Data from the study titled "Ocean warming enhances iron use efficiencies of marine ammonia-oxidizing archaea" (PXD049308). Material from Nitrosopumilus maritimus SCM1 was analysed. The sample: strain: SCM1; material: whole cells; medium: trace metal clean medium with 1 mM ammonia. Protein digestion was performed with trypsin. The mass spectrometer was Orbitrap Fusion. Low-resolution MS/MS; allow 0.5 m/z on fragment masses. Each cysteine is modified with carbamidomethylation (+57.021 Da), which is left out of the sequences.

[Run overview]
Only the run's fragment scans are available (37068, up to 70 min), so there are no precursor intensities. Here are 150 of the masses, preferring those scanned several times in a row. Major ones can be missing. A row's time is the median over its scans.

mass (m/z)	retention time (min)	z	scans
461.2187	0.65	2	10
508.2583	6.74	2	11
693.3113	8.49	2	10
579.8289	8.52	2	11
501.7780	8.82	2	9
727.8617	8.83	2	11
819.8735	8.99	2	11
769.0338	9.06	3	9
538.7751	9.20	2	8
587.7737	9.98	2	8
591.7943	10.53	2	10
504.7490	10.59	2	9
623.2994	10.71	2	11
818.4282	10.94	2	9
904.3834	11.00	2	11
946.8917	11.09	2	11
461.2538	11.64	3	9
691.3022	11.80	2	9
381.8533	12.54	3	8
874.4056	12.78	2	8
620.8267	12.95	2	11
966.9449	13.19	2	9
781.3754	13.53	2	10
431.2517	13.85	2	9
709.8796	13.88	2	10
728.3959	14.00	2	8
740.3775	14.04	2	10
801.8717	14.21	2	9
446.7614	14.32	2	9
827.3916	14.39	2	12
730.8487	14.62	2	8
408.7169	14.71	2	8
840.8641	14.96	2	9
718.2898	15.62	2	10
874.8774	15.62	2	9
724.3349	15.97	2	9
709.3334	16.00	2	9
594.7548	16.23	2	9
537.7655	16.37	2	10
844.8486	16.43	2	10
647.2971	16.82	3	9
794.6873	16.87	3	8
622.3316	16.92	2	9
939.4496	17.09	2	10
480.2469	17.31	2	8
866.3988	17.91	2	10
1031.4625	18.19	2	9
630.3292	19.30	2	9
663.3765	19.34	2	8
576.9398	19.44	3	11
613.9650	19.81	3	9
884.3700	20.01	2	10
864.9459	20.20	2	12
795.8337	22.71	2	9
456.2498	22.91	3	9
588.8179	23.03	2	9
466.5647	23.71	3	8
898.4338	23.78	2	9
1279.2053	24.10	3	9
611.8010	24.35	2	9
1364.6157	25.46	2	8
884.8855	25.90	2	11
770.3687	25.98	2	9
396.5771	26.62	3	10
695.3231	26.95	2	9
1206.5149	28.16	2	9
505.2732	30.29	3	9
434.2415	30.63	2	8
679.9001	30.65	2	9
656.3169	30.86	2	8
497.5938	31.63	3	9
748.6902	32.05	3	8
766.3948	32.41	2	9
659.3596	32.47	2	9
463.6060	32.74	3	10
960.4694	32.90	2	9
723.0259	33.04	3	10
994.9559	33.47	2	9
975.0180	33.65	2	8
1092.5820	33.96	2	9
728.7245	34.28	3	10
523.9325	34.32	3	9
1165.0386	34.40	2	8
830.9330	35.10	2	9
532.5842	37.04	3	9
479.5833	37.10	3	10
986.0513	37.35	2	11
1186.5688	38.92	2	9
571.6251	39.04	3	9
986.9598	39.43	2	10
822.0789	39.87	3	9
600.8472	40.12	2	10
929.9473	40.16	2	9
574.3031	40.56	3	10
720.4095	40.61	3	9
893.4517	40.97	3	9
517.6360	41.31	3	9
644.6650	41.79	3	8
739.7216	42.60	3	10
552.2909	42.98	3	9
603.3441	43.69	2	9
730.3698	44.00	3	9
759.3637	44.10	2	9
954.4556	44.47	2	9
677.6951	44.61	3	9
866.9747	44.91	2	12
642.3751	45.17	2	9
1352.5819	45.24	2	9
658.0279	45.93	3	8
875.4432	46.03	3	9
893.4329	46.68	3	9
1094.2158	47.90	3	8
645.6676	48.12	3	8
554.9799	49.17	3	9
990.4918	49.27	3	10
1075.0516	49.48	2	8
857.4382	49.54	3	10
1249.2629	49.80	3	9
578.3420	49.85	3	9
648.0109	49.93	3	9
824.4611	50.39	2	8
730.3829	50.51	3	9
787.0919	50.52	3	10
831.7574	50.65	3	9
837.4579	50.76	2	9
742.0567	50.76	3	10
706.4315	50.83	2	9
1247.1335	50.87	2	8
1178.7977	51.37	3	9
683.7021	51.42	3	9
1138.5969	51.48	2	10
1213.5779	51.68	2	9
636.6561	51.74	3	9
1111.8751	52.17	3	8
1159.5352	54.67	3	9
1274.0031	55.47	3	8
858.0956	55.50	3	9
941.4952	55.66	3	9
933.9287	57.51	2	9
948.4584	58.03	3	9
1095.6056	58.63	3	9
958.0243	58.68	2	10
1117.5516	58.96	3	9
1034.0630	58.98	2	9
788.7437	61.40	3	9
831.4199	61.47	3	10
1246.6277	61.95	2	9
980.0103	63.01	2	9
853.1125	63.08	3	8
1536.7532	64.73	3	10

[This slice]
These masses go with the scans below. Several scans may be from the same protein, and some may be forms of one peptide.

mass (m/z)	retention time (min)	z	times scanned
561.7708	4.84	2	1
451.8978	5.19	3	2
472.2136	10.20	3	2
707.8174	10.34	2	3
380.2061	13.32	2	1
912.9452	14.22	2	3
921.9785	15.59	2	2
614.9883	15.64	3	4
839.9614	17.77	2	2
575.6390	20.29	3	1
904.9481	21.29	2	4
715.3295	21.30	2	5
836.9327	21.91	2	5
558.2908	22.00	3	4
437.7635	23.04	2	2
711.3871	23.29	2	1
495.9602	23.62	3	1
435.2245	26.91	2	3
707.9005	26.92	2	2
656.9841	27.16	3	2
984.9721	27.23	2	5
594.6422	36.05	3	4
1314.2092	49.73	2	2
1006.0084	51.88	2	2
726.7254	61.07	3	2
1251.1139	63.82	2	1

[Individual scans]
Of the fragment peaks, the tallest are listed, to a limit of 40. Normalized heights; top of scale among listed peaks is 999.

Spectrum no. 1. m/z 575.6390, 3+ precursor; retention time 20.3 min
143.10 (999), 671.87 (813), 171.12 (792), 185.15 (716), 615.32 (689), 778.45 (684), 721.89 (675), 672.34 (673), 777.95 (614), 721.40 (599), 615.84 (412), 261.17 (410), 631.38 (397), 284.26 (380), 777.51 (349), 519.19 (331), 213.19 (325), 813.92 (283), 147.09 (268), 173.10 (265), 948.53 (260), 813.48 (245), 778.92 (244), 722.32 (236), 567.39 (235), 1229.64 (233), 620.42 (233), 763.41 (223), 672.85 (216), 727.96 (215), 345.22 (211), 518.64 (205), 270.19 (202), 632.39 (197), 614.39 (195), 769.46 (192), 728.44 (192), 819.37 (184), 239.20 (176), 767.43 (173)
Best match: VAIVISADHSTPCINK (high, 99%)
Peak labels:
* 147.09 = y1
* 261.17 = y2
* 631.38 = y5
* 819.37 = y7
* 1229.64 = y11
* 615.32 = y11++
* 671.87 = y12++
* 721.40 = y13++
* 777.95 = y14++
* 519.19 = y14+++
* 813.92 = y15++
* 171.12 = b2
* 284.26 = b3
* 769.46 = b8
* 614.39 = y5-NH3
* 143.10 = a2
* 632.39 = y5 isotope

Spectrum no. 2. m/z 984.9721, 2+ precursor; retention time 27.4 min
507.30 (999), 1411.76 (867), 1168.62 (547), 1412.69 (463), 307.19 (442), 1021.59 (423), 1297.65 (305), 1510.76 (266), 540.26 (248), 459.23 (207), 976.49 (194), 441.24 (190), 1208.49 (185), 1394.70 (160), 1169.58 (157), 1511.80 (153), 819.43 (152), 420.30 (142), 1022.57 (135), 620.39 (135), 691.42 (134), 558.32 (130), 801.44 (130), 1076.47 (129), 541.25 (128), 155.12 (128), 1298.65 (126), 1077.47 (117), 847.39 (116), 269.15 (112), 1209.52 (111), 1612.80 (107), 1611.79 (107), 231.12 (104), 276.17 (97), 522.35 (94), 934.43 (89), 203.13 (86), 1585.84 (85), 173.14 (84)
Best match: ATANTVNEFSDQAISICK (high, 99%)
Peak labels:
* 307.19 = y2
* 420.30 = y3
* 507.30 = y4
* 620.39 = y5
* 691.42 = y6
* 819.43 = y7
* 934.43 = y8
* 1021.59 = y9
* 1168.62 = y10
* 1297.65 = y11
* 1411.76 = y12
* 1510.76 = y13
* 1611.79 = y14
* 173.14 = b2
* 459.23 = b5
* 558.32 = b6
* 801.44 = b8
* 1394.70 = y12-NH3
* 155.12 = b2-H2O
* 441.24 = b5-H2O
* 540.26 = b6-H2O
* 1022.57 = y9 isotope
* 1169.58 = y10 isotope
* 1298.65 = y11 isotope
* 1412.69 = y12 isotope
* 1511.80 = y13 isotope
* 1612.80 = y14 isotope

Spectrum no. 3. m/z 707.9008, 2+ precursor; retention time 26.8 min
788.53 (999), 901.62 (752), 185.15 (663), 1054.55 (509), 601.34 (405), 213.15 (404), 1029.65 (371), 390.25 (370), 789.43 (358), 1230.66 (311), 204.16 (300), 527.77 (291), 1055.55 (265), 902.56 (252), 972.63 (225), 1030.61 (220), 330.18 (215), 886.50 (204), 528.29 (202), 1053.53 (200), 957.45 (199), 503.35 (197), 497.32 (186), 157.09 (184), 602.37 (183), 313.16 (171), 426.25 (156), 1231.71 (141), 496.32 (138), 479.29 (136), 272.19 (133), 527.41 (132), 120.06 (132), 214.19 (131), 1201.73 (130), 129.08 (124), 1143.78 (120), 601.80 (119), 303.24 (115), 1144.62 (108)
Best match: IASNGAIGEVISVGK (high, 99%)
Peak labels:
* 204.16 = y2
* 303.24 = y3
* 390.25 = y4
* 503.35 = y5
* 602.37 = y6
* 788.53 = y8
* 901.62 = y9
* 972.63 = y10
* 1029.65 = y11
* 1143.78 = y12
* 1230.66 = y13
* 185.15 = b2
* 272.19 = b3
* 129.08 = y1-H2O
* 426.25 = b5-NH3
* 496.32 = b6-H2O
* 497.32 = b6-NH3
* 157.09 = a2
* 789.43 = y8 isotope
* 902.56 = y9 isotope
* 1030.61 = y11 isotope
* 1144.62 = y12 isotope
* 1231.71 = y13 isotope

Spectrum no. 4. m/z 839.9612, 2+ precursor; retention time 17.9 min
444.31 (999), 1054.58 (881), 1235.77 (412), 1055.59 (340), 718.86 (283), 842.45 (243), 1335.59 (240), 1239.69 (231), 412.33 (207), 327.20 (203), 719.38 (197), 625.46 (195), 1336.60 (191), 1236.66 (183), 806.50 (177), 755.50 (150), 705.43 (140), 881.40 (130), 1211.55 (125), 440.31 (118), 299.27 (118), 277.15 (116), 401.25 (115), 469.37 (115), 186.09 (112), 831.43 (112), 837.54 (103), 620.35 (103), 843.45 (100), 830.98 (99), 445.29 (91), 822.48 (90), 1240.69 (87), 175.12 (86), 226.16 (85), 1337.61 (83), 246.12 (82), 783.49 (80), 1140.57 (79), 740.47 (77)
Best match: IGVGIGKPDSPVDPTAR (high, 99%)
Peak labels:
* 175.12 = y1
* 246.12 = y2
* 444.31 = y4
* 755.50 = y7
* 842.45 = y8
* 1054.58 = y10
* 1239.69 = y12
* 620.35 = y12++
* 783.49 = y16++
* 327.20 = b4
* 440.31 = b5
* 625.46 = b7
* 837.54 = b9
* 1235.77 = b13
* 299.27 = a4
* 412.33 = a5
* 469.37 = a6
* 705.43 = y14++ or b8-NH3
* 830.98 = p-H2O++
* 445.29 = y4 isotope
* 843.45 = y8 isotope
* 1055.59 = y10 isotope
* 1236.66 = b13 isotope
* 1240.69 = y12 isotope

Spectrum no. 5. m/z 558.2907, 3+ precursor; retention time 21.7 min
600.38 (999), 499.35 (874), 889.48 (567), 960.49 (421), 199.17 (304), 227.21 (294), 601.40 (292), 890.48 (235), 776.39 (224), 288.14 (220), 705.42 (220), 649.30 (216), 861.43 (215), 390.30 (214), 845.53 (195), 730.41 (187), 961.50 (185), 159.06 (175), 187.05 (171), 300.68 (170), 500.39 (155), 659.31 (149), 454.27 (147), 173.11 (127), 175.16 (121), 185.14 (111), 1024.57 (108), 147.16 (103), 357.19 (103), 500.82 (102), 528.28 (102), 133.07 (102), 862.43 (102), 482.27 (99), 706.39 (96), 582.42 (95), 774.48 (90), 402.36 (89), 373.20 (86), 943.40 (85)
Best match: DAGNKYPDVIPINEK (high, 99%)
Peak labels:
* 147.16 = y1
* 390.30 = y3
* 600.38 = y5
* 300.68 = y5++
* 1024.57 = y9
* 187.05 = b2
* 649.30 = b6
* 861.43 = b8
* 960.49 = b9
* 373.20 = y3-NH3
* 582.42 = y5-H2O
* 528.28 = b10-H2O++
* 159.06 = a2
* 601.40 = y5 isotope
* 862.43 = b8 isotope
* 961.50 = b9 isotope

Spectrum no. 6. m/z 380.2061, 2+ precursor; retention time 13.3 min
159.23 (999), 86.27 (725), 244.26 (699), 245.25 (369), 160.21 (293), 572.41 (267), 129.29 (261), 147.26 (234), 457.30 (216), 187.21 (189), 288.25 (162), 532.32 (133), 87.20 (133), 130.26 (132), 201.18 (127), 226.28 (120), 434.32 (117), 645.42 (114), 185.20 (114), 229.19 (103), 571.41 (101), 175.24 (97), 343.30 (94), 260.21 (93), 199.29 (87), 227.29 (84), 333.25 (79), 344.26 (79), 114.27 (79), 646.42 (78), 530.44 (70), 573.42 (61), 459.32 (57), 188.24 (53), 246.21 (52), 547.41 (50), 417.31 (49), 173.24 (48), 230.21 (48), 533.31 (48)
Best match: not identified

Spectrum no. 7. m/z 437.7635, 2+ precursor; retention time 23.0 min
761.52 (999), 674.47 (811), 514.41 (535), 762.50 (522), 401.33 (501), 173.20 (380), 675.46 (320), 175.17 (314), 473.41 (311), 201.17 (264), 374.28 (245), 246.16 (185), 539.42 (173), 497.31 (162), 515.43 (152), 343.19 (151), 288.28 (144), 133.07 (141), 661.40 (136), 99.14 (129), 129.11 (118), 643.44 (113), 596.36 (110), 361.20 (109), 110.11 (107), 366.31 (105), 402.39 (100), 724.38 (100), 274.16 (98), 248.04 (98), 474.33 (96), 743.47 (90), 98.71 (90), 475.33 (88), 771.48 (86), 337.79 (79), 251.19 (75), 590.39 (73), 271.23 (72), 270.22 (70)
Best match: LSCILLR (high, 99%)
Peak labels:
* 175.17 = y1
* 288.28 = y2
* 401.33 = y3
* 514.41 = y4
* 674.47 = y5
* 337.79 = y5++
* 761.52 = y6
* 201.17 = b2
* 361.20 = b3
* 474.33 = b4
* 270.22 = y2-H2O
* 271.23 = y2-NH3
* 743.47 = y6-H2O
* 343.19 = b3-H2O
* 173.20 = a2
* 402.39 = y3 isotope
* 515.43 = y4 isotope
* 675.46 = y5 isotope
* 762.50 = y6 isotope

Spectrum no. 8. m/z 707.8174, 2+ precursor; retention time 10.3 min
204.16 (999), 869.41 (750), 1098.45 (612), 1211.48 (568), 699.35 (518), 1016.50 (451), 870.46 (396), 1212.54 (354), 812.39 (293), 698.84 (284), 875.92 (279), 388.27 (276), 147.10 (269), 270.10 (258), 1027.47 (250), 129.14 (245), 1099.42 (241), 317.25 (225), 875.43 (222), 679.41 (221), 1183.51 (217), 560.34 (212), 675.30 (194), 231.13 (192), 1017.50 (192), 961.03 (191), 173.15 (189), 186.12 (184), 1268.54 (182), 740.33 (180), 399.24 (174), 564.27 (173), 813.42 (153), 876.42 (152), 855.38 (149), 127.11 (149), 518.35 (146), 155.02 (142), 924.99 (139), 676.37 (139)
Best match: GPDEFGHDGDAIGK (high, 99%)
Peak labels:
* 147.10 = y1
* 204.16 = y2
* 317.25 = y3
* 388.27 = y4
* 560.34 = y6
* 675.30 = y7
* 812.39 = y8
* 869.41 = y9
* 1016.50 = y10
* 679.41 = y13++
* 155.02 = b2
* 270.10 = b3
* 399.24 = b4
* 740.33 = b7
* 855.38 = b8
* 1027.47 = b10
* 1098.45 = b11
* 1211.48 = b12
* 1268.54 = b13
* 129.14 = y1-H2O
* 186.12 = y2-H2O
* 564.27 = y11-H2O++
* 127.11 = a2
* 1183.51 = a12
* 698.84 = p-H2O++
* 813.42 = y8 isotope
* 870.46 = y9 isotope
* 1017.50 = y10 isotope
* 1099.42 = b11 isotope
* 1212.54 = b12 isotope

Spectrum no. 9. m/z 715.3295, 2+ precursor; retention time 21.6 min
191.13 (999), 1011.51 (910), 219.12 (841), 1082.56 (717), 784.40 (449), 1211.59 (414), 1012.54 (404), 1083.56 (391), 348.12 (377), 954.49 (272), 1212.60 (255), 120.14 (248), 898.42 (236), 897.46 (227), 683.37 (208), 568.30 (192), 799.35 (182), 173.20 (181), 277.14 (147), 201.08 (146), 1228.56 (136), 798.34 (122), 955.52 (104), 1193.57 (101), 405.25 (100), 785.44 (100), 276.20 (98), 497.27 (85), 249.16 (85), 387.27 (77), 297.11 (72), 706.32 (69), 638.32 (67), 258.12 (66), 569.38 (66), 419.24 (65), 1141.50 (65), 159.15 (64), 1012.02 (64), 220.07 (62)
Best match: AFEAGGLTDYEEK (high, 99%)
Peak labels:
* 276.20 = y2
* 405.25 = y3
* 568.30 = y4
* 683.37 = y5
* 784.40 = y6
* 897.46 = y7
* 954.49 = y8
* 1011.51 = y9
* 1082.56 = y10
* 1211.59 = y11
* 219.12 = b2
* 348.12 = b3
* 419.24 = b4
* 258.12 = y2-H2O
* 387.27 = y3-H2O
* 497.27 = y9-H2O++
* 1193.57 = y11-H2O
* 201.08 = b2-H2O
* 191.13 = a2
* 706.32 = p-H2O++
* 120.14 = imm. F
* 569.38 = y4 isotope
* 785.44 = y6 isotope
* 955.52 = y8 isotope
* 1083.56 = y10 isotope
* 1212.60 = y11 isotope

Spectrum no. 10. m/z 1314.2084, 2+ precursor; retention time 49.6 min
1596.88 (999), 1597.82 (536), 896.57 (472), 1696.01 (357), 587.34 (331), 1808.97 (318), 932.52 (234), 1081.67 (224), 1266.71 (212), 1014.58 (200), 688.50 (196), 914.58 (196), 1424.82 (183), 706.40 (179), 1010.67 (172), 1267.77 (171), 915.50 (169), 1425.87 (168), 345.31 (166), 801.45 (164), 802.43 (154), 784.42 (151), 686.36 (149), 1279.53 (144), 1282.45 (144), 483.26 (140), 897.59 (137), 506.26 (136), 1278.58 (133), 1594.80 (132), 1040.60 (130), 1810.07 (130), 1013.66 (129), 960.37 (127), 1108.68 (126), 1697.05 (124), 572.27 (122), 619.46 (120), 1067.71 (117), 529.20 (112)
Best match: TVYDNLILVGDSAGQANPLVLEGIR (high, 99%)
Peak labels:
* 345.31 = y3
* 587.34 = y5
* 686.36 = y6
* 896.57 = y8
* 1010.67 = y9
* 1081.67 = y10
* 1266.71 = y12
* 1424.82 = y14
* 1596.88 = y16
* 1696.01 = y17
* 1808.97 = y18
* 706.40 = b6
* 932.52 = b8
* 688.50 = b6-H2O
* 801.45 = b7-H2O
* 914.58 = b8-H2O
* 1013.66 = b9-H2O
* 1014.58 = b9-NH3
* 897.59 = y8 isotope
* 1267.77 = y12 isotope
* 1425.87 = y14 isotope
* 1597.82 = y16 isotope
* 1697.05 = y17 isotope
* 1810.07 = y18 isotope

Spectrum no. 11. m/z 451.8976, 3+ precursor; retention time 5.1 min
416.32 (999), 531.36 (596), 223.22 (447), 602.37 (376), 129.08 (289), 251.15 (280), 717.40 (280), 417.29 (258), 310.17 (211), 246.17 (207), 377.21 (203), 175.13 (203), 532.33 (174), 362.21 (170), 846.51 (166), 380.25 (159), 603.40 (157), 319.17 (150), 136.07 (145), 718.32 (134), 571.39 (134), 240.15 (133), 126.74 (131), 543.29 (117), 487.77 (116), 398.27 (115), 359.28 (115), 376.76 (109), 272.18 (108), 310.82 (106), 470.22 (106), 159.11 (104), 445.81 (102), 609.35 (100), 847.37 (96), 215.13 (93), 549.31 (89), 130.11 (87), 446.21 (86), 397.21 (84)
Best match: HIEKEDADGIAR (high, 99%)
Peak labels:
* 175.13 = y1
* 246.17 = y2
* 359.28 = y3
* 416.32 = y4
* 531.36 = y5
* 602.37 = y6
* 717.40 = y7
* 846.51 = y8
* 487.77 = y9++
* 251.15 = b2
* 380.25 = b3
* 319.17 = b5++
* 376.76 = b6++
* 398.27 = y4-H2O
* 362.21 = b3-H2O
* 223.22 = a2
* 446.21 = p-H2O+++
* 417.29 = y4 isotope
* 532.33 = y5 isotope
* 603.40 = y6 isotope
* 718.32 = y7 isotope
* 847.37 = y8 isotope

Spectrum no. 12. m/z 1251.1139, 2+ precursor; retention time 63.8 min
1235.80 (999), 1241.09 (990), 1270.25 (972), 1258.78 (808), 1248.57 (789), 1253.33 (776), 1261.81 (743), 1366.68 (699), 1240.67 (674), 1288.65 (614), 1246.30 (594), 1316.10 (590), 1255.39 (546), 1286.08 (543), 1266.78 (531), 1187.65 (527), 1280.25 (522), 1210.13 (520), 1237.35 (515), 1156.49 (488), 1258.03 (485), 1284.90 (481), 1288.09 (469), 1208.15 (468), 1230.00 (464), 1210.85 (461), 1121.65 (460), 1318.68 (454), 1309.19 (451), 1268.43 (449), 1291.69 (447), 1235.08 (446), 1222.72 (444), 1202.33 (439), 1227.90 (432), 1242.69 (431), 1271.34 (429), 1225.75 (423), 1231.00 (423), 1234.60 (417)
Best match: no confident match

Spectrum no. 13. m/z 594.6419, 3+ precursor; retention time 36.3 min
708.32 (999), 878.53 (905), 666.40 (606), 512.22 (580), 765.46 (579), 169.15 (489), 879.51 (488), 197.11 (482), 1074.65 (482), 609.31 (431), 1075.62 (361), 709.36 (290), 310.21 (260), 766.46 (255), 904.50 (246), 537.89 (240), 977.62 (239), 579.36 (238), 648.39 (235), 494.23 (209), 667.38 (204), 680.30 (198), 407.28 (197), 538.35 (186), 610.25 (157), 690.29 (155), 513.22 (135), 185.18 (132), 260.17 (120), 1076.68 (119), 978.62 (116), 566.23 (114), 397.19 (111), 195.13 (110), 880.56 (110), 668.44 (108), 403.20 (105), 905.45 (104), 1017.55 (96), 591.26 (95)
Best match: GHSDDPVPVLVSGDFIK (high, 99%)
Peak labels:
* 260.17 = y2
* 407.28 = y3
* 579.36 = y5
* 666.40 = y6
* 765.46 = y7
* 878.53 = y8
* 977.62 = y9
* 1074.65 = y10
* 537.89 = y10++
* 195.13 = b2
* 397.19 = b4
* 512.22 = b5
* 609.31 = b6
* 708.32 = b7
* 403.20 = b8++
* 904.50 = b9
* 1017.55 = b10
* 648.39 = y6-H2O
* 494.23 = b5-H2O
* 591.26 = b6-H2O
* 690.29 = b7-H2O
* 680.30 = a7
* 513.22 = b5 isotope
* 610.25 = b6 isotope
* 667.38 = y6 isotope
* 709.36 = b7 isotope
* 766.46 = y7 isotope
* 879.51 = y8 isotope
* 905.45 = b9 isotope
* 978.62 = y9 isotope
* 1075.62 = y10 isotope

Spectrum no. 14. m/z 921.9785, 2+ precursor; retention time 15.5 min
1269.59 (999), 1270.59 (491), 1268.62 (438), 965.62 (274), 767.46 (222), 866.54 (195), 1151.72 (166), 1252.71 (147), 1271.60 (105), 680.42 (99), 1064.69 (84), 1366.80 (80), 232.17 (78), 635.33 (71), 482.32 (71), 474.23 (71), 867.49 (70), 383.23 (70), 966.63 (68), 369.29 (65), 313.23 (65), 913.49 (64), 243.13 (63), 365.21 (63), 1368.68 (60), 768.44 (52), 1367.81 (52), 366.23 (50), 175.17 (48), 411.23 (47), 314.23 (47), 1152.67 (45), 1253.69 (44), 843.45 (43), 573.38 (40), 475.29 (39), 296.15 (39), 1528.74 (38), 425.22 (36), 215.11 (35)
Best match: FSNQNTSVVVSPTIGHR (high, 98%)
Peak labels:
* 175.17 = y1
* 369.29 = y3
* 482.32 = y4
* 680.42 = y6
* 767.46 = y7
* 866.54 = y8
* 965.62 = y9
* 1064.69 = y10
* 1151.72 = y11
* 1252.71 = y12
* 1366.80 = y13
* 573.38 = b5-H2O
* 768.44 = y7 isotope
* 867.49 = y8 isotope
* 966.63 = y9 isotope
* 1152.67 = y11 isotope
* 1253.69 = y12 isotope
* 1367.81 = y13 isotope

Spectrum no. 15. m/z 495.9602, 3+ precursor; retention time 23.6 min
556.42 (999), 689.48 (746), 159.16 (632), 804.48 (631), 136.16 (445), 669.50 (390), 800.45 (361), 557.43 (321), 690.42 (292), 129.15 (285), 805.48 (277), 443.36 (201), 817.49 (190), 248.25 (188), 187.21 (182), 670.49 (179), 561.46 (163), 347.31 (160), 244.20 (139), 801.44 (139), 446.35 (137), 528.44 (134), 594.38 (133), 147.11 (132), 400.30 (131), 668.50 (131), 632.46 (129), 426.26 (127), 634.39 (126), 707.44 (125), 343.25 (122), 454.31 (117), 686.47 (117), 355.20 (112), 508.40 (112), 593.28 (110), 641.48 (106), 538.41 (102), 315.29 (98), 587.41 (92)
Best match: KGSIGLLQGADVVTK (high, 99%)
Peak labels:
* 147.11 = y1
* 248.25 = y2
* 347.31 = y3
* 446.35 = y4
* 561.46 = y5
* 632.46 = y6
* 689.48 = y7
* 817.49 = y8
* 443.36 = b5
* 556.42 = b6
* 669.50 = b7
* 129.15 = y1-H2O
* 400.30 = y8-H2O++
* 426.26 = b5-NH3
* 538.41 = b6-H2O
* 454.31 = b10-H2O++
* 528.44 = a6
* 557.43 = b6 isotope
* 690.42 = y7 isotope

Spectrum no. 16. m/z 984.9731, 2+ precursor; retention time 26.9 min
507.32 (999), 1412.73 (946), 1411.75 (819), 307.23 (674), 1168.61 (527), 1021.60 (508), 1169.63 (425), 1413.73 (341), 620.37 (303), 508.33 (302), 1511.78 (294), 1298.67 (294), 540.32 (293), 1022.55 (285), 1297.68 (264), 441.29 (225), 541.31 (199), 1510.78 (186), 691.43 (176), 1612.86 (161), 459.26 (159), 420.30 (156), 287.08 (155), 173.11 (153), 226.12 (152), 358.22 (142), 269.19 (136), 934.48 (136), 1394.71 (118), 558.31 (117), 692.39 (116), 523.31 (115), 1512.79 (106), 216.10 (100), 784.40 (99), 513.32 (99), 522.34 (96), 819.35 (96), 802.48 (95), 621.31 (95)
Same precursor as scan 2 and at about the same time. Shared peaks include that scan's y6, y7, y8, y9, y10, y11, y12 and y13.
Best match: ATANTVNEFSDQAISICK (high, 99%)
Peak labels:
* 307.23 = y2
* 420.30 = y3
* 507.32 = y4
* 620.37 = y5
* 691.43 = y6
* 819.35 = y7
* 934.48 = y8
* 1021.60 = y9
* 1168.61 = y10
* 1297.68 = y11
* 1411.75 = y12
* 1510.78 = y13
* 173.11 = b2
* 358.22 = b4
* 459.26 = b5
* 558.31 = b6
* 802.48 = y7-NH3
* 1394.71 = y12-NH3
* 226.12 = b3-H2O
* 441.29 = b5-H2O
* 540.32 = b6-H2O
* 784.40 = b8-NH3
* 216.10 = a3
* 508.33 = y4 isotope
* 621.31 = y5 isotope
* 1022.55 = y9 isotope
* 1169.63 = y10 isotope

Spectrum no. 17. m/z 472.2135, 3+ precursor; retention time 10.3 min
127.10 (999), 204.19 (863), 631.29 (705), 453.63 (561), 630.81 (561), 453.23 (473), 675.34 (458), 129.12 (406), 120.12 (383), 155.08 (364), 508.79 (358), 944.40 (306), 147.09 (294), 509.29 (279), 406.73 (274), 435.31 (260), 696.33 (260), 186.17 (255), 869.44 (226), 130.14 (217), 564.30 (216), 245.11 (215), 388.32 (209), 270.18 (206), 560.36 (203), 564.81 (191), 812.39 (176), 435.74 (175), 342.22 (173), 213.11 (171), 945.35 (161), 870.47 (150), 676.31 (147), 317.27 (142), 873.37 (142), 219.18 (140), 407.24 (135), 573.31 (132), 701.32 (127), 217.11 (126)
The same neutral mass as scan 8, in a different charge state and at about the same time. The peaks in common include scan 8's y1, y2, y3, y4, y6, y7, y8 and y9.
Best match: GPDEFGHDGDAIGK (high, 99%)
Peak labels:
* 147.09 = y1
* 204.19 = y2
* 317.27 = y3
* 388.32 = y4
* 560.36 = y6
* 675.34 = y7
* 812.39 = y8
* 406.73 = y8++
* 869.44 = y9
* 435.31 = y9++
* 508.79 = y10++
* 573.31 = y11++
* 630.81 = y12++
* 453.63 = y13+++
* 155.08 = b2
* 270.18 = b3
* 129.12 = y1-H2O
* 186.17 = y2-H2O
* 564.30 = y11-H2O++
* 127.10 = a2
* 120.12 = imm. F
* 676.31 = y7 isotope
* 870.47 = y9 isotope

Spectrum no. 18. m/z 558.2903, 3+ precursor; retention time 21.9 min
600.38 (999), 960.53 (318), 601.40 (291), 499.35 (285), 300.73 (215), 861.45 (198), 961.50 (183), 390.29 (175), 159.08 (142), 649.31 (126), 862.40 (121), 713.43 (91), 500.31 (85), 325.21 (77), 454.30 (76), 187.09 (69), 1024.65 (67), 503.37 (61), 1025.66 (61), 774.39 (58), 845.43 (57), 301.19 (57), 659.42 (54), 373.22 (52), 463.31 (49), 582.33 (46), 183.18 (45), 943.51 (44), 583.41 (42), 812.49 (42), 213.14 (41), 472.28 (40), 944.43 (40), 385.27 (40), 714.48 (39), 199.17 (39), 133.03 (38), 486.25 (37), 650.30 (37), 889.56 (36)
Same precursor as scan 5 and at about the same time. Shared peaks include that scan's b2, b6, b8, b9, y3, y5, y5++ and y9.
Best match: DAGNKYPDVIPINEK (high, 99%)
Peak labels:
* 390.29 = y3
* 503.37 = y4
* 600.38 = y5
* 300.73 = y5++
* 713.43 = y6
* 812.49 = y7
* 1024.65 = y9
* 187.09 = b2
* 486.25 = b5
* 649.31 = b6
* 325.21 = b6++
* 861.45 = b8
* 960.53 = b9
* 373.22 = y3-NH3
* 582.33 = y5-H2O
* 943.51 = b9-NH3
* 159.08 = a2
* 601.40 = y5 isotope
* 650.30 = b6 isotope
* 714.48 = y6 isotope
* 862.40 = b8 isotope
* 961.50 = b9 isotope

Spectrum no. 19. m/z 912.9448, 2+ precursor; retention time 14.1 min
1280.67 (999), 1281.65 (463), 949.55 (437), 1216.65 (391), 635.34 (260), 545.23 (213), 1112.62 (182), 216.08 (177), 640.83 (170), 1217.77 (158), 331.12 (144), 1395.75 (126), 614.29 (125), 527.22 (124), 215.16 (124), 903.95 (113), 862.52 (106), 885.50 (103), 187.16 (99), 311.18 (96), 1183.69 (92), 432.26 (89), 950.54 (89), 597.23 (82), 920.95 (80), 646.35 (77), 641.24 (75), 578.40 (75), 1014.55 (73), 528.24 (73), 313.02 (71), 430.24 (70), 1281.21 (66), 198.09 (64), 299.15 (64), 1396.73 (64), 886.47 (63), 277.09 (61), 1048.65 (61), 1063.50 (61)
Best match: ITNTDPAYSNIGGM(ox)GVAK (high, 99%)
Peak labels:
* 578.40 = y6
* 635.34 = y7
* 862.52 = y9
* 949.55 = y10
* 1112.62 = y11
* 1183.69 = y12
* 1280.67 = y13
* 640.83 = y13++
* 1395.75 = y14
* 215.16 = b2
* 430.24 = b4
* 545.23 = b5
* 299.15 = y3-H2O
* 198.09 = b2-NH3
* 311.18 = b3-H2O
* 527.22 = b5-H2O
* 187.16 = a2
* 614.29 = a6
* 903.95 = p-H2O++
* 950.54 = y10 isotope
* 1396.73 = y14 isotope

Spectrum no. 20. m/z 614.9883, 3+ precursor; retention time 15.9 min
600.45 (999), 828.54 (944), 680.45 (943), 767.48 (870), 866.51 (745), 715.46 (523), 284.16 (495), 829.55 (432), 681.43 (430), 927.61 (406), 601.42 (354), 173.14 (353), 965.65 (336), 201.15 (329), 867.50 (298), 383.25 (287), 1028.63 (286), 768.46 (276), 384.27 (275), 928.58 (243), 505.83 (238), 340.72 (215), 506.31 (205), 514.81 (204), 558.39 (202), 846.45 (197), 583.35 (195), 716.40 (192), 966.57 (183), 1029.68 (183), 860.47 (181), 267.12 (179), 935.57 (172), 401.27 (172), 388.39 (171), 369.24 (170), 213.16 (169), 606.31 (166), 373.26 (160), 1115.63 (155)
Same neutral mass as scan 14, in a different charge state and at about the same time. Recurring here: that scan's y3, y6, y7, y8 and y9.
Best match: FSNQNTSVVVSPTIGHR (fairly high, 90%)
Peak labels:
* 369.24 = y3
* 583.35 = y5
* 680.45 = y6
* 340.72 = y6++
* 767.48 = y7
* 866.51 = y8
* 965.65 = y9
* 860.47 = b8-H2O
* 768.46 = y7 isotope
* 867.50 = y8 isotope
* 966.57 = y9 isotope

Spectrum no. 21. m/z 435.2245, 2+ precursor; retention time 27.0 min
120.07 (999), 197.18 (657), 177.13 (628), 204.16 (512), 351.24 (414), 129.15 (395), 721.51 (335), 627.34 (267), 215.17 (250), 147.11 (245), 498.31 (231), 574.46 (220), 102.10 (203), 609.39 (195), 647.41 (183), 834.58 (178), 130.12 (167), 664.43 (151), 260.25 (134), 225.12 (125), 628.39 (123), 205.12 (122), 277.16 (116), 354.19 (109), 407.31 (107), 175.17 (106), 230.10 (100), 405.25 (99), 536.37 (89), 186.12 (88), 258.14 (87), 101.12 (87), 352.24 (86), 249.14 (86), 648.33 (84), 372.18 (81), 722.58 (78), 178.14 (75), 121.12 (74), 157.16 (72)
Best match: EIEFFGK (high, 99%)
Peak labels:
* 147.11 = y1
* 204.16 = y2
* 351.24 = y3
* 498.31 = y4
* 627.34 = y5
* 372.18 = b3
* 129.15 = y1-H2O
* 186.12 = y2-H2O
* 225.12 = b2-H2O
* 354.19 = b3-H2O
* 102.10 = a1
* 215.17 = a2
* 120.07 = imm. F
* 352.24 = y3 isotope
* 628.39 = y5 isotope

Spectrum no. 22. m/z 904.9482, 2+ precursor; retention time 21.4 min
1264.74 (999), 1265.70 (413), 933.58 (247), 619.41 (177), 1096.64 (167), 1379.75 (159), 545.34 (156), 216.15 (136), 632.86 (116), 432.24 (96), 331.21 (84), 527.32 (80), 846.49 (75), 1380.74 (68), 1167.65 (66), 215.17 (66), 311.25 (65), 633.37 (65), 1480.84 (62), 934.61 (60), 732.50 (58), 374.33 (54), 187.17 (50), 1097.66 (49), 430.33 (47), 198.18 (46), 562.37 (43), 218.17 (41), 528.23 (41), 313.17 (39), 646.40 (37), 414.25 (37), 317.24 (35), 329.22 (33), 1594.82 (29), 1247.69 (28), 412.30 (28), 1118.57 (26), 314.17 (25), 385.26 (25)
Relative to scan 19, the neutral mass is about 15.99 Da lighter. Shared peaks include scan 19's b2, b4 and b5. Shifted by that mass: that scan's y6 to 562.37, y7 to 619.41, y9 to 846.49, y10 to 933.58, y11 to 1096.64.
Best match: ITNTDPAYSNIGGMGVAK (high, 99%)
Peak labels:
* 218.17 = y2
* 317.24 = y3
* 374.33 = y4
* 562.37 = y6
* 619.41 = y7
* 732.50 = y8
* 846.49 = y9
* 933.58 = y10
* 1096.64 = y11
* 1167.65 = y12
* 1264.74 = y13
* 632.86 = y13++
* 1379.75 = y14
* 1480.84 = y15
* 1594.82 = y16
* 215.17 = b2
* 329.22 = b3
* 430.33 = b4
* 545.34 = b5
* 198.18 = b2-NH3
* 311.25 = b3-H2O
* 412.30 = b4-H2O
* 527.32 = b5-H2O
* 187.17 = a2
* 934.61 = y10 isotope
* 1097.66 = y11 isotope
* 1265.70 = y13 isotope
* 1380.74 = y14 isotope

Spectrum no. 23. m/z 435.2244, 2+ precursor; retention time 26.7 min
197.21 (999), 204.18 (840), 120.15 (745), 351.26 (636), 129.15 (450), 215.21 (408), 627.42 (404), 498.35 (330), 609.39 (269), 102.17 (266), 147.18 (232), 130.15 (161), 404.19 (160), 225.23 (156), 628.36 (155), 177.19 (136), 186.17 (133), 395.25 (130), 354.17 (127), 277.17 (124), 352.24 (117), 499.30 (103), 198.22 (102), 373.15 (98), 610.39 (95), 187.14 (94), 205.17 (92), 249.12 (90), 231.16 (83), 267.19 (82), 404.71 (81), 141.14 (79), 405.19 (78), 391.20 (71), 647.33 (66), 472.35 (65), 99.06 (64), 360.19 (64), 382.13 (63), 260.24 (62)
The same precursor as scan 21 and at about the same time. Recurring here: scan 21's y1, y2, y3, y4 and y5.
Best match: EIEFFGK (high, 99%)
Peak labels:
* 147.18 = y1
* 204.18 = y2
* 351.26 = y3
* 498.35 = y4
* 627.42 = y5
* 129.15 = y1-H2O
* 186.17 = y2-H2O
* 609.39 = y5-H2O
* 225.23 = b2-H2O
* 354.17 = b3-H2O
* 102.17 = a1
* 215.21 = a2
* 120.15 = imm. F
* 352.24 = y3 isotope
* 499.30 = y4 isotope
* 628.36 = y5 isotope

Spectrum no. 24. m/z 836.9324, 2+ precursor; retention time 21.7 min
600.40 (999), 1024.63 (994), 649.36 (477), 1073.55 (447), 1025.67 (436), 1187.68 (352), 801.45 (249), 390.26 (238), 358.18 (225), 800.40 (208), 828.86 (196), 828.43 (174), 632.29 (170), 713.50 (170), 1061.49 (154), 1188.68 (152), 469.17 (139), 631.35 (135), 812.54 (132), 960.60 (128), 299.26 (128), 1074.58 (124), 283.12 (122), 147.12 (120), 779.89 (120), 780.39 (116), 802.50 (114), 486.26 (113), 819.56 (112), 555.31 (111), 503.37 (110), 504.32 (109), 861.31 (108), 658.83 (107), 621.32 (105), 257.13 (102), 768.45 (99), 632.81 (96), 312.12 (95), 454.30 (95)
The same neutral mass as scan 5, in a different charge state and at about the same time. Shared peaks include that scan's b6, b8, b9, y1, y3, y5 and y9.
Best match: DAGNKYPDVIPINEK (high, 99%)
Peak labels:
* 147.12 = y1
* 390.26 = y3
* 503.37 = y4
* 600.40 = y5
* 713.50 = y6
* 812.54 = y7
* 1024.63 = y9
* 1187.68 = y10
* 358.18 = b4
* 486.26 = b5
* 649.36 = b6
* 861.31 = b8
* 960.60 = b9
* 1073.55 = b10
* 469.17 = b5-NH3
* 631.35 = b6-H2O
* 632.29 = b6-NH3
* 621.32 = a6
* 1025.67 = y9 isotope
* 1074.58 = b10 isotope
* 1188.68 = y10 isotope

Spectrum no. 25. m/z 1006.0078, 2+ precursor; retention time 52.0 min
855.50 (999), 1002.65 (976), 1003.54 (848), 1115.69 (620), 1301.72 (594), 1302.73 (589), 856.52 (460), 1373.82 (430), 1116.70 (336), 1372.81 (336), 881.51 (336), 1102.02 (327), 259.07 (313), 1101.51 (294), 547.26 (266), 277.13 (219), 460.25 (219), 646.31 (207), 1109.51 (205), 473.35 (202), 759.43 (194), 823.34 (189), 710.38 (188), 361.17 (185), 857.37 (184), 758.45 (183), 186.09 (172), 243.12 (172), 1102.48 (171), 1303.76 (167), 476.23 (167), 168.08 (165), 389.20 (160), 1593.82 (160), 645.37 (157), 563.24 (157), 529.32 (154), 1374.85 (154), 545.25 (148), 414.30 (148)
Best match: YSPAGYAWIFPLGDNIAR (high, 99%)
Peak labels:
* 473.35 = y4
* 645.37 = y6
* 758.45 = y7
* 855.50 = y8
* 1002.65 = y9
* 1115.69 = y10
* 1301.72 = y11
* 1372.81 = y12
* 476.23 = b5
* 710.38 = b7
* 759.43 = y13-H2O++
* 856.52 = y8 isotope
* 1116.70 = y10 isotope
* 1302.73 = y11 isotope

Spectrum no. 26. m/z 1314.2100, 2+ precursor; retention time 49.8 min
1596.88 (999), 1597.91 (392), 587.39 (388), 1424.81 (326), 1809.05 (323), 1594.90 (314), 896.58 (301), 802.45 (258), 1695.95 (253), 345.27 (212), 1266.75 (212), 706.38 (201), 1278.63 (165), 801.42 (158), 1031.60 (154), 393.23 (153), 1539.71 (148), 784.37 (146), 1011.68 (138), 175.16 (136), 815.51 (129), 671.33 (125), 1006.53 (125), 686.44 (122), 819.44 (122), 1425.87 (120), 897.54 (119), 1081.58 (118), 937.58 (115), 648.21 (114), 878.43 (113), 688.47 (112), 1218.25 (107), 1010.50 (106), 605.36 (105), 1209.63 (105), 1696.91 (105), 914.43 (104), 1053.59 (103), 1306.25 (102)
The same precursor as scan 10 and at about the same time. Shared peaks include that scan's y8, y9, y10, y12, y14, y16, y17 and y18.
Best match: TVYDNLILVGDSAGQANPLVLEGIR (high, 99%)
Peak labels:
* 175.16 = y1
* 345.27 = y3
* 587.39 = y5
* 686.44 = y6
* 896.58 = y8
* 1010.50 = y9
* 1081.58 = y10
* 1209.63 = y11
* 1266.75 = y12
* 1424.81 = y14
* 1539.71 = y15
* 1596.88 = y16
* 1695.95 = y17
* 1809.05 = y18
* 706.38 = b6
* 819.44 = b7
* 1031.60 = b9
* 688.47 = b6-H2O
* 801.42 = b7-H2O
* 802.45 = b7-NH3
* 914.43 = b8-H2O
* 897.54 = y8 isotope
* 1425.87 = y14 isotope
* 1597.91 = y16 isotope
* 1696.91 = y17 isotope

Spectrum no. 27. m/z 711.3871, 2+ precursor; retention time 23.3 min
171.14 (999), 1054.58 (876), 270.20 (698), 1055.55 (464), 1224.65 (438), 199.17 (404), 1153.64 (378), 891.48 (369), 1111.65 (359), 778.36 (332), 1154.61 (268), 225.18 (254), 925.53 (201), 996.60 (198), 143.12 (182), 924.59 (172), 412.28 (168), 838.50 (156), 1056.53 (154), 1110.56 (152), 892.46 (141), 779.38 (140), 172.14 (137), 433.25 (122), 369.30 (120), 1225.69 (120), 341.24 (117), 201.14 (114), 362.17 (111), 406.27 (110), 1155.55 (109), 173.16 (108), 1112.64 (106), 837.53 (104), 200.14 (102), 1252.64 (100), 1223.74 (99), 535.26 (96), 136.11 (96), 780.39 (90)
Best match: VVIDASGFQSTVAK (fairly high, 90%)
Peak labels:
* 837.53 = y8
* 924.59 = y9
* 1110.56 = y11
* 1223.74 = y12
* 199.17 = b2
* 201.14 = y2-NH3
* 171.14 = a2

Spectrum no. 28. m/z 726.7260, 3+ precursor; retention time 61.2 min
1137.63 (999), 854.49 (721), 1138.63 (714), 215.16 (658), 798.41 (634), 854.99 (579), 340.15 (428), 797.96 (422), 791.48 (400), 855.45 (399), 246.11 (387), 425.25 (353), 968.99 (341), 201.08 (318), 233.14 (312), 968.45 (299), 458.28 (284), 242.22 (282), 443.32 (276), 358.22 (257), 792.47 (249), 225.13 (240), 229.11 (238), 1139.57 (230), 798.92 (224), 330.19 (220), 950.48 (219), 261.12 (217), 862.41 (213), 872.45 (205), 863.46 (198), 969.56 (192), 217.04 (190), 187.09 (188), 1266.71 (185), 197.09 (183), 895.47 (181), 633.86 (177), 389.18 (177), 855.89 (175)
Best match: ELDIISELKPEEFLDFIK (fairly high, 90%)
Peak labels:
* 1137.63 = y9
* 798.41 = y13++
* 854.49 = y14++
* 968.99 = y16++
* 358.22 = b3
* 242.22 = y2-H2O
* 389.18 = y3-H2O
* 225.13 = b2-H2O
* 340.15 = b3-H2O
* 895.47 = b8-H2O
* 215.16 = a2
* 330.19 = a3
* 443.32 = a4

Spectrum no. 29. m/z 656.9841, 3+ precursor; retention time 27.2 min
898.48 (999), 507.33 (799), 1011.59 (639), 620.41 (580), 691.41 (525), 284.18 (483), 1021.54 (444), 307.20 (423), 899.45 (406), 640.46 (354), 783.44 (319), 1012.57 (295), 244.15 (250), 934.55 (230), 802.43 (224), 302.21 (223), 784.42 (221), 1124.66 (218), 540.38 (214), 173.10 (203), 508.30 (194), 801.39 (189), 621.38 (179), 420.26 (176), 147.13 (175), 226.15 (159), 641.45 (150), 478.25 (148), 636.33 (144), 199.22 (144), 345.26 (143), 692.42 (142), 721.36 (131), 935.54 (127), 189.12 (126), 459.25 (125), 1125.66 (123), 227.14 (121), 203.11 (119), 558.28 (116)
Same neutral mass as scan 2, in a different charge state and at about the same time. Recurring here: that scan's b8, y2, y3, y4, y5, y6, y8 and y9.
Best match: ATANTVNEFSDQAISICK (high, 99%)
Peak labels:
* 147.13 = y1
* 307.20 = y2
* 420.26 = y3
* 507.33 = y4
* 620.41 = y5
* 691.41 = y6
* 934.55 = y8
* 1021.54 = y9
* 173.10 = b2
* 244.15 = b3
* 459.25 = b5
* 558.28 = b6
* 801.39 = b8
* 802.43 = y7-NH3
* 226.15 = b3-H2O
* 540.38 = b6-H2O
* 783.44 = b8-H2O
* 508.30 = y4 isotope
* 621.38 = y5 isotope
* 692.42 = y6 isotope
* 935.54 = y8 isotope

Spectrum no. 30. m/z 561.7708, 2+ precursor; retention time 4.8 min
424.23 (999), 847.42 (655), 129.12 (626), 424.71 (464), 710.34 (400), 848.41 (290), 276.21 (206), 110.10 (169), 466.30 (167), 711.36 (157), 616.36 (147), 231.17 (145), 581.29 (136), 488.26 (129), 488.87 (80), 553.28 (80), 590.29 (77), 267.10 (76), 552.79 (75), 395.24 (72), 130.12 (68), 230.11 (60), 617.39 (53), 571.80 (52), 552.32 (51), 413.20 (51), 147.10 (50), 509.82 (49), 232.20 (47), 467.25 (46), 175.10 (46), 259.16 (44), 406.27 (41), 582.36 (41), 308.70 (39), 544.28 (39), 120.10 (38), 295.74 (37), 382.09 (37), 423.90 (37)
Best match: FKHEDYAGR (high, 99%)
Peak labels:
* 175.10 = y1
* 232.20 = y2
* 466.30 = y4
* 581.29 = y5
* 710.34 = y6
* 847.42 = y7
* 424.23 = y7++
* 488.26 = y8++
* 276.21 = b2
* 413.20 = b3
* 259.16 = b2-NH3
* 395.24 = b3-H2O
* 552.79 = p-H2O++
* 110.10 = imm. H
* 467.25 = y4 isotope
* 582.36 = y5 isotope
* 711.36 = y6 isotope
* 848.41 = y7 isotope

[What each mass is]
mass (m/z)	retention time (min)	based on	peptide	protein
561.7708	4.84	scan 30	FKHEDYAGR	Phosphoglycerate mutase (A9A220)
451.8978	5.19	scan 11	HIEKEDADGIAR	Phosphoglycerate mutase (A9A220)
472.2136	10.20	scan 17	GPDEFGHDGDAIGK	Phosphoglycerate mutase (A9A220)
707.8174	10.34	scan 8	GPDEFGHDGDAIGK	Phosphoglycerate mutase (A9A220)
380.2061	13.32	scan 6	unlabelled	-
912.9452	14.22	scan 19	ITNTDPAYSNIGGM(ox)GVAK	Phosphoglycerate mutase (A9A220)
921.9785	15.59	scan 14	FSNQNTSVVVSPTIGHR	Phosphoglycerate mutase (A9A220)
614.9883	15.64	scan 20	FSNQNTSVVVSPTIGHR	Phosphoglycerate mutase (A9A220)
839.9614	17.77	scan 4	IGVGIGKPDSPVDPTAR	Geranylgeranyl reductase (A9A398)
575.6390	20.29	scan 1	VAIVISADHSTPCINK	Phosphoglycerate mutase (A9A220)
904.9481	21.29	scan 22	ITNTDPAYSNIGGMGVAK	Phosphoglycerate mutase (A9A220)
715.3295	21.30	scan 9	AFEAGGLTDYEEK	Phosphoglycerate mutase (A9A220)
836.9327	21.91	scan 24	DAGNKYPDVIPINEK	Phosphoglycerate mutase (A9A220)
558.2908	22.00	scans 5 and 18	DAGNKYPDVIPINEK	Phosphoglycerate mutase (A9A220)
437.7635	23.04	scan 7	LSCILLR	Phosphoglycerate mutase (A9A220)
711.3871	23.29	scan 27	VVIDASGFQSTVAK	Geranylgeranyl reductase (A9A398)
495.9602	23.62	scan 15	KGSIGLLQGADVVTK	Phosphoglycerate mutase (A9A220)
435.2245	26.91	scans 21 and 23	EIEFFGK	Geranylgeranyl reductase (A9A398)
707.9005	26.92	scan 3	IASNGAIGEVISVGK	Phosphoglycerate mutase (A9A220)
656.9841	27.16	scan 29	ATANTVNEFSDQAISICK	Phosphoglycerate mutase (A9A220)
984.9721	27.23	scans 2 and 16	ATANTVNEFSDQAISICK	Phosphoglycerate mutase (A9A220)
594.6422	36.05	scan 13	GHSDDPVPVLVSGDFIK	Phosphoglycerate mutase (A9A220)
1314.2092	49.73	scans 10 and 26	TVYDNLILVGDSAGQANPLVLEGIR	Geranylgeranyl reductase (A9A398)
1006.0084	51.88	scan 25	YSPAGYAWIFPLGDNIAR	Geranylgeranyl reductase (A9A398)
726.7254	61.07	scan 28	ELDIISELKPEEFLDFIK	Geranylgeranyl reductase (A9A398)
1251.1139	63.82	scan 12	unlabelled	-

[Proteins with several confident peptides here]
- Scans 1, 2, 3, 5, 7, 8, 9, 11, 13, 14, 15, 16, 17, 18, 19, 20, 22, 24, 29 and 30: 13 peptides of Phosphoglycerate mutase (Nmar_0537, A9A220). These scans cover residues 41-55, 73-81, 121-132, 140-156, 172-189, 211-228, 244-265, 290-302, 322-335, 359-391 and 405-419 of its 428 residues.
- Scans 4, 10, 21, 23, 25, 26, 27 and 28: 6 peptides of Geranylgeranyl reductase (Nmar_0631, A9A398). These scans cover residues 139-159, 196-230, 267-291 and 354-371 of its 402 residues.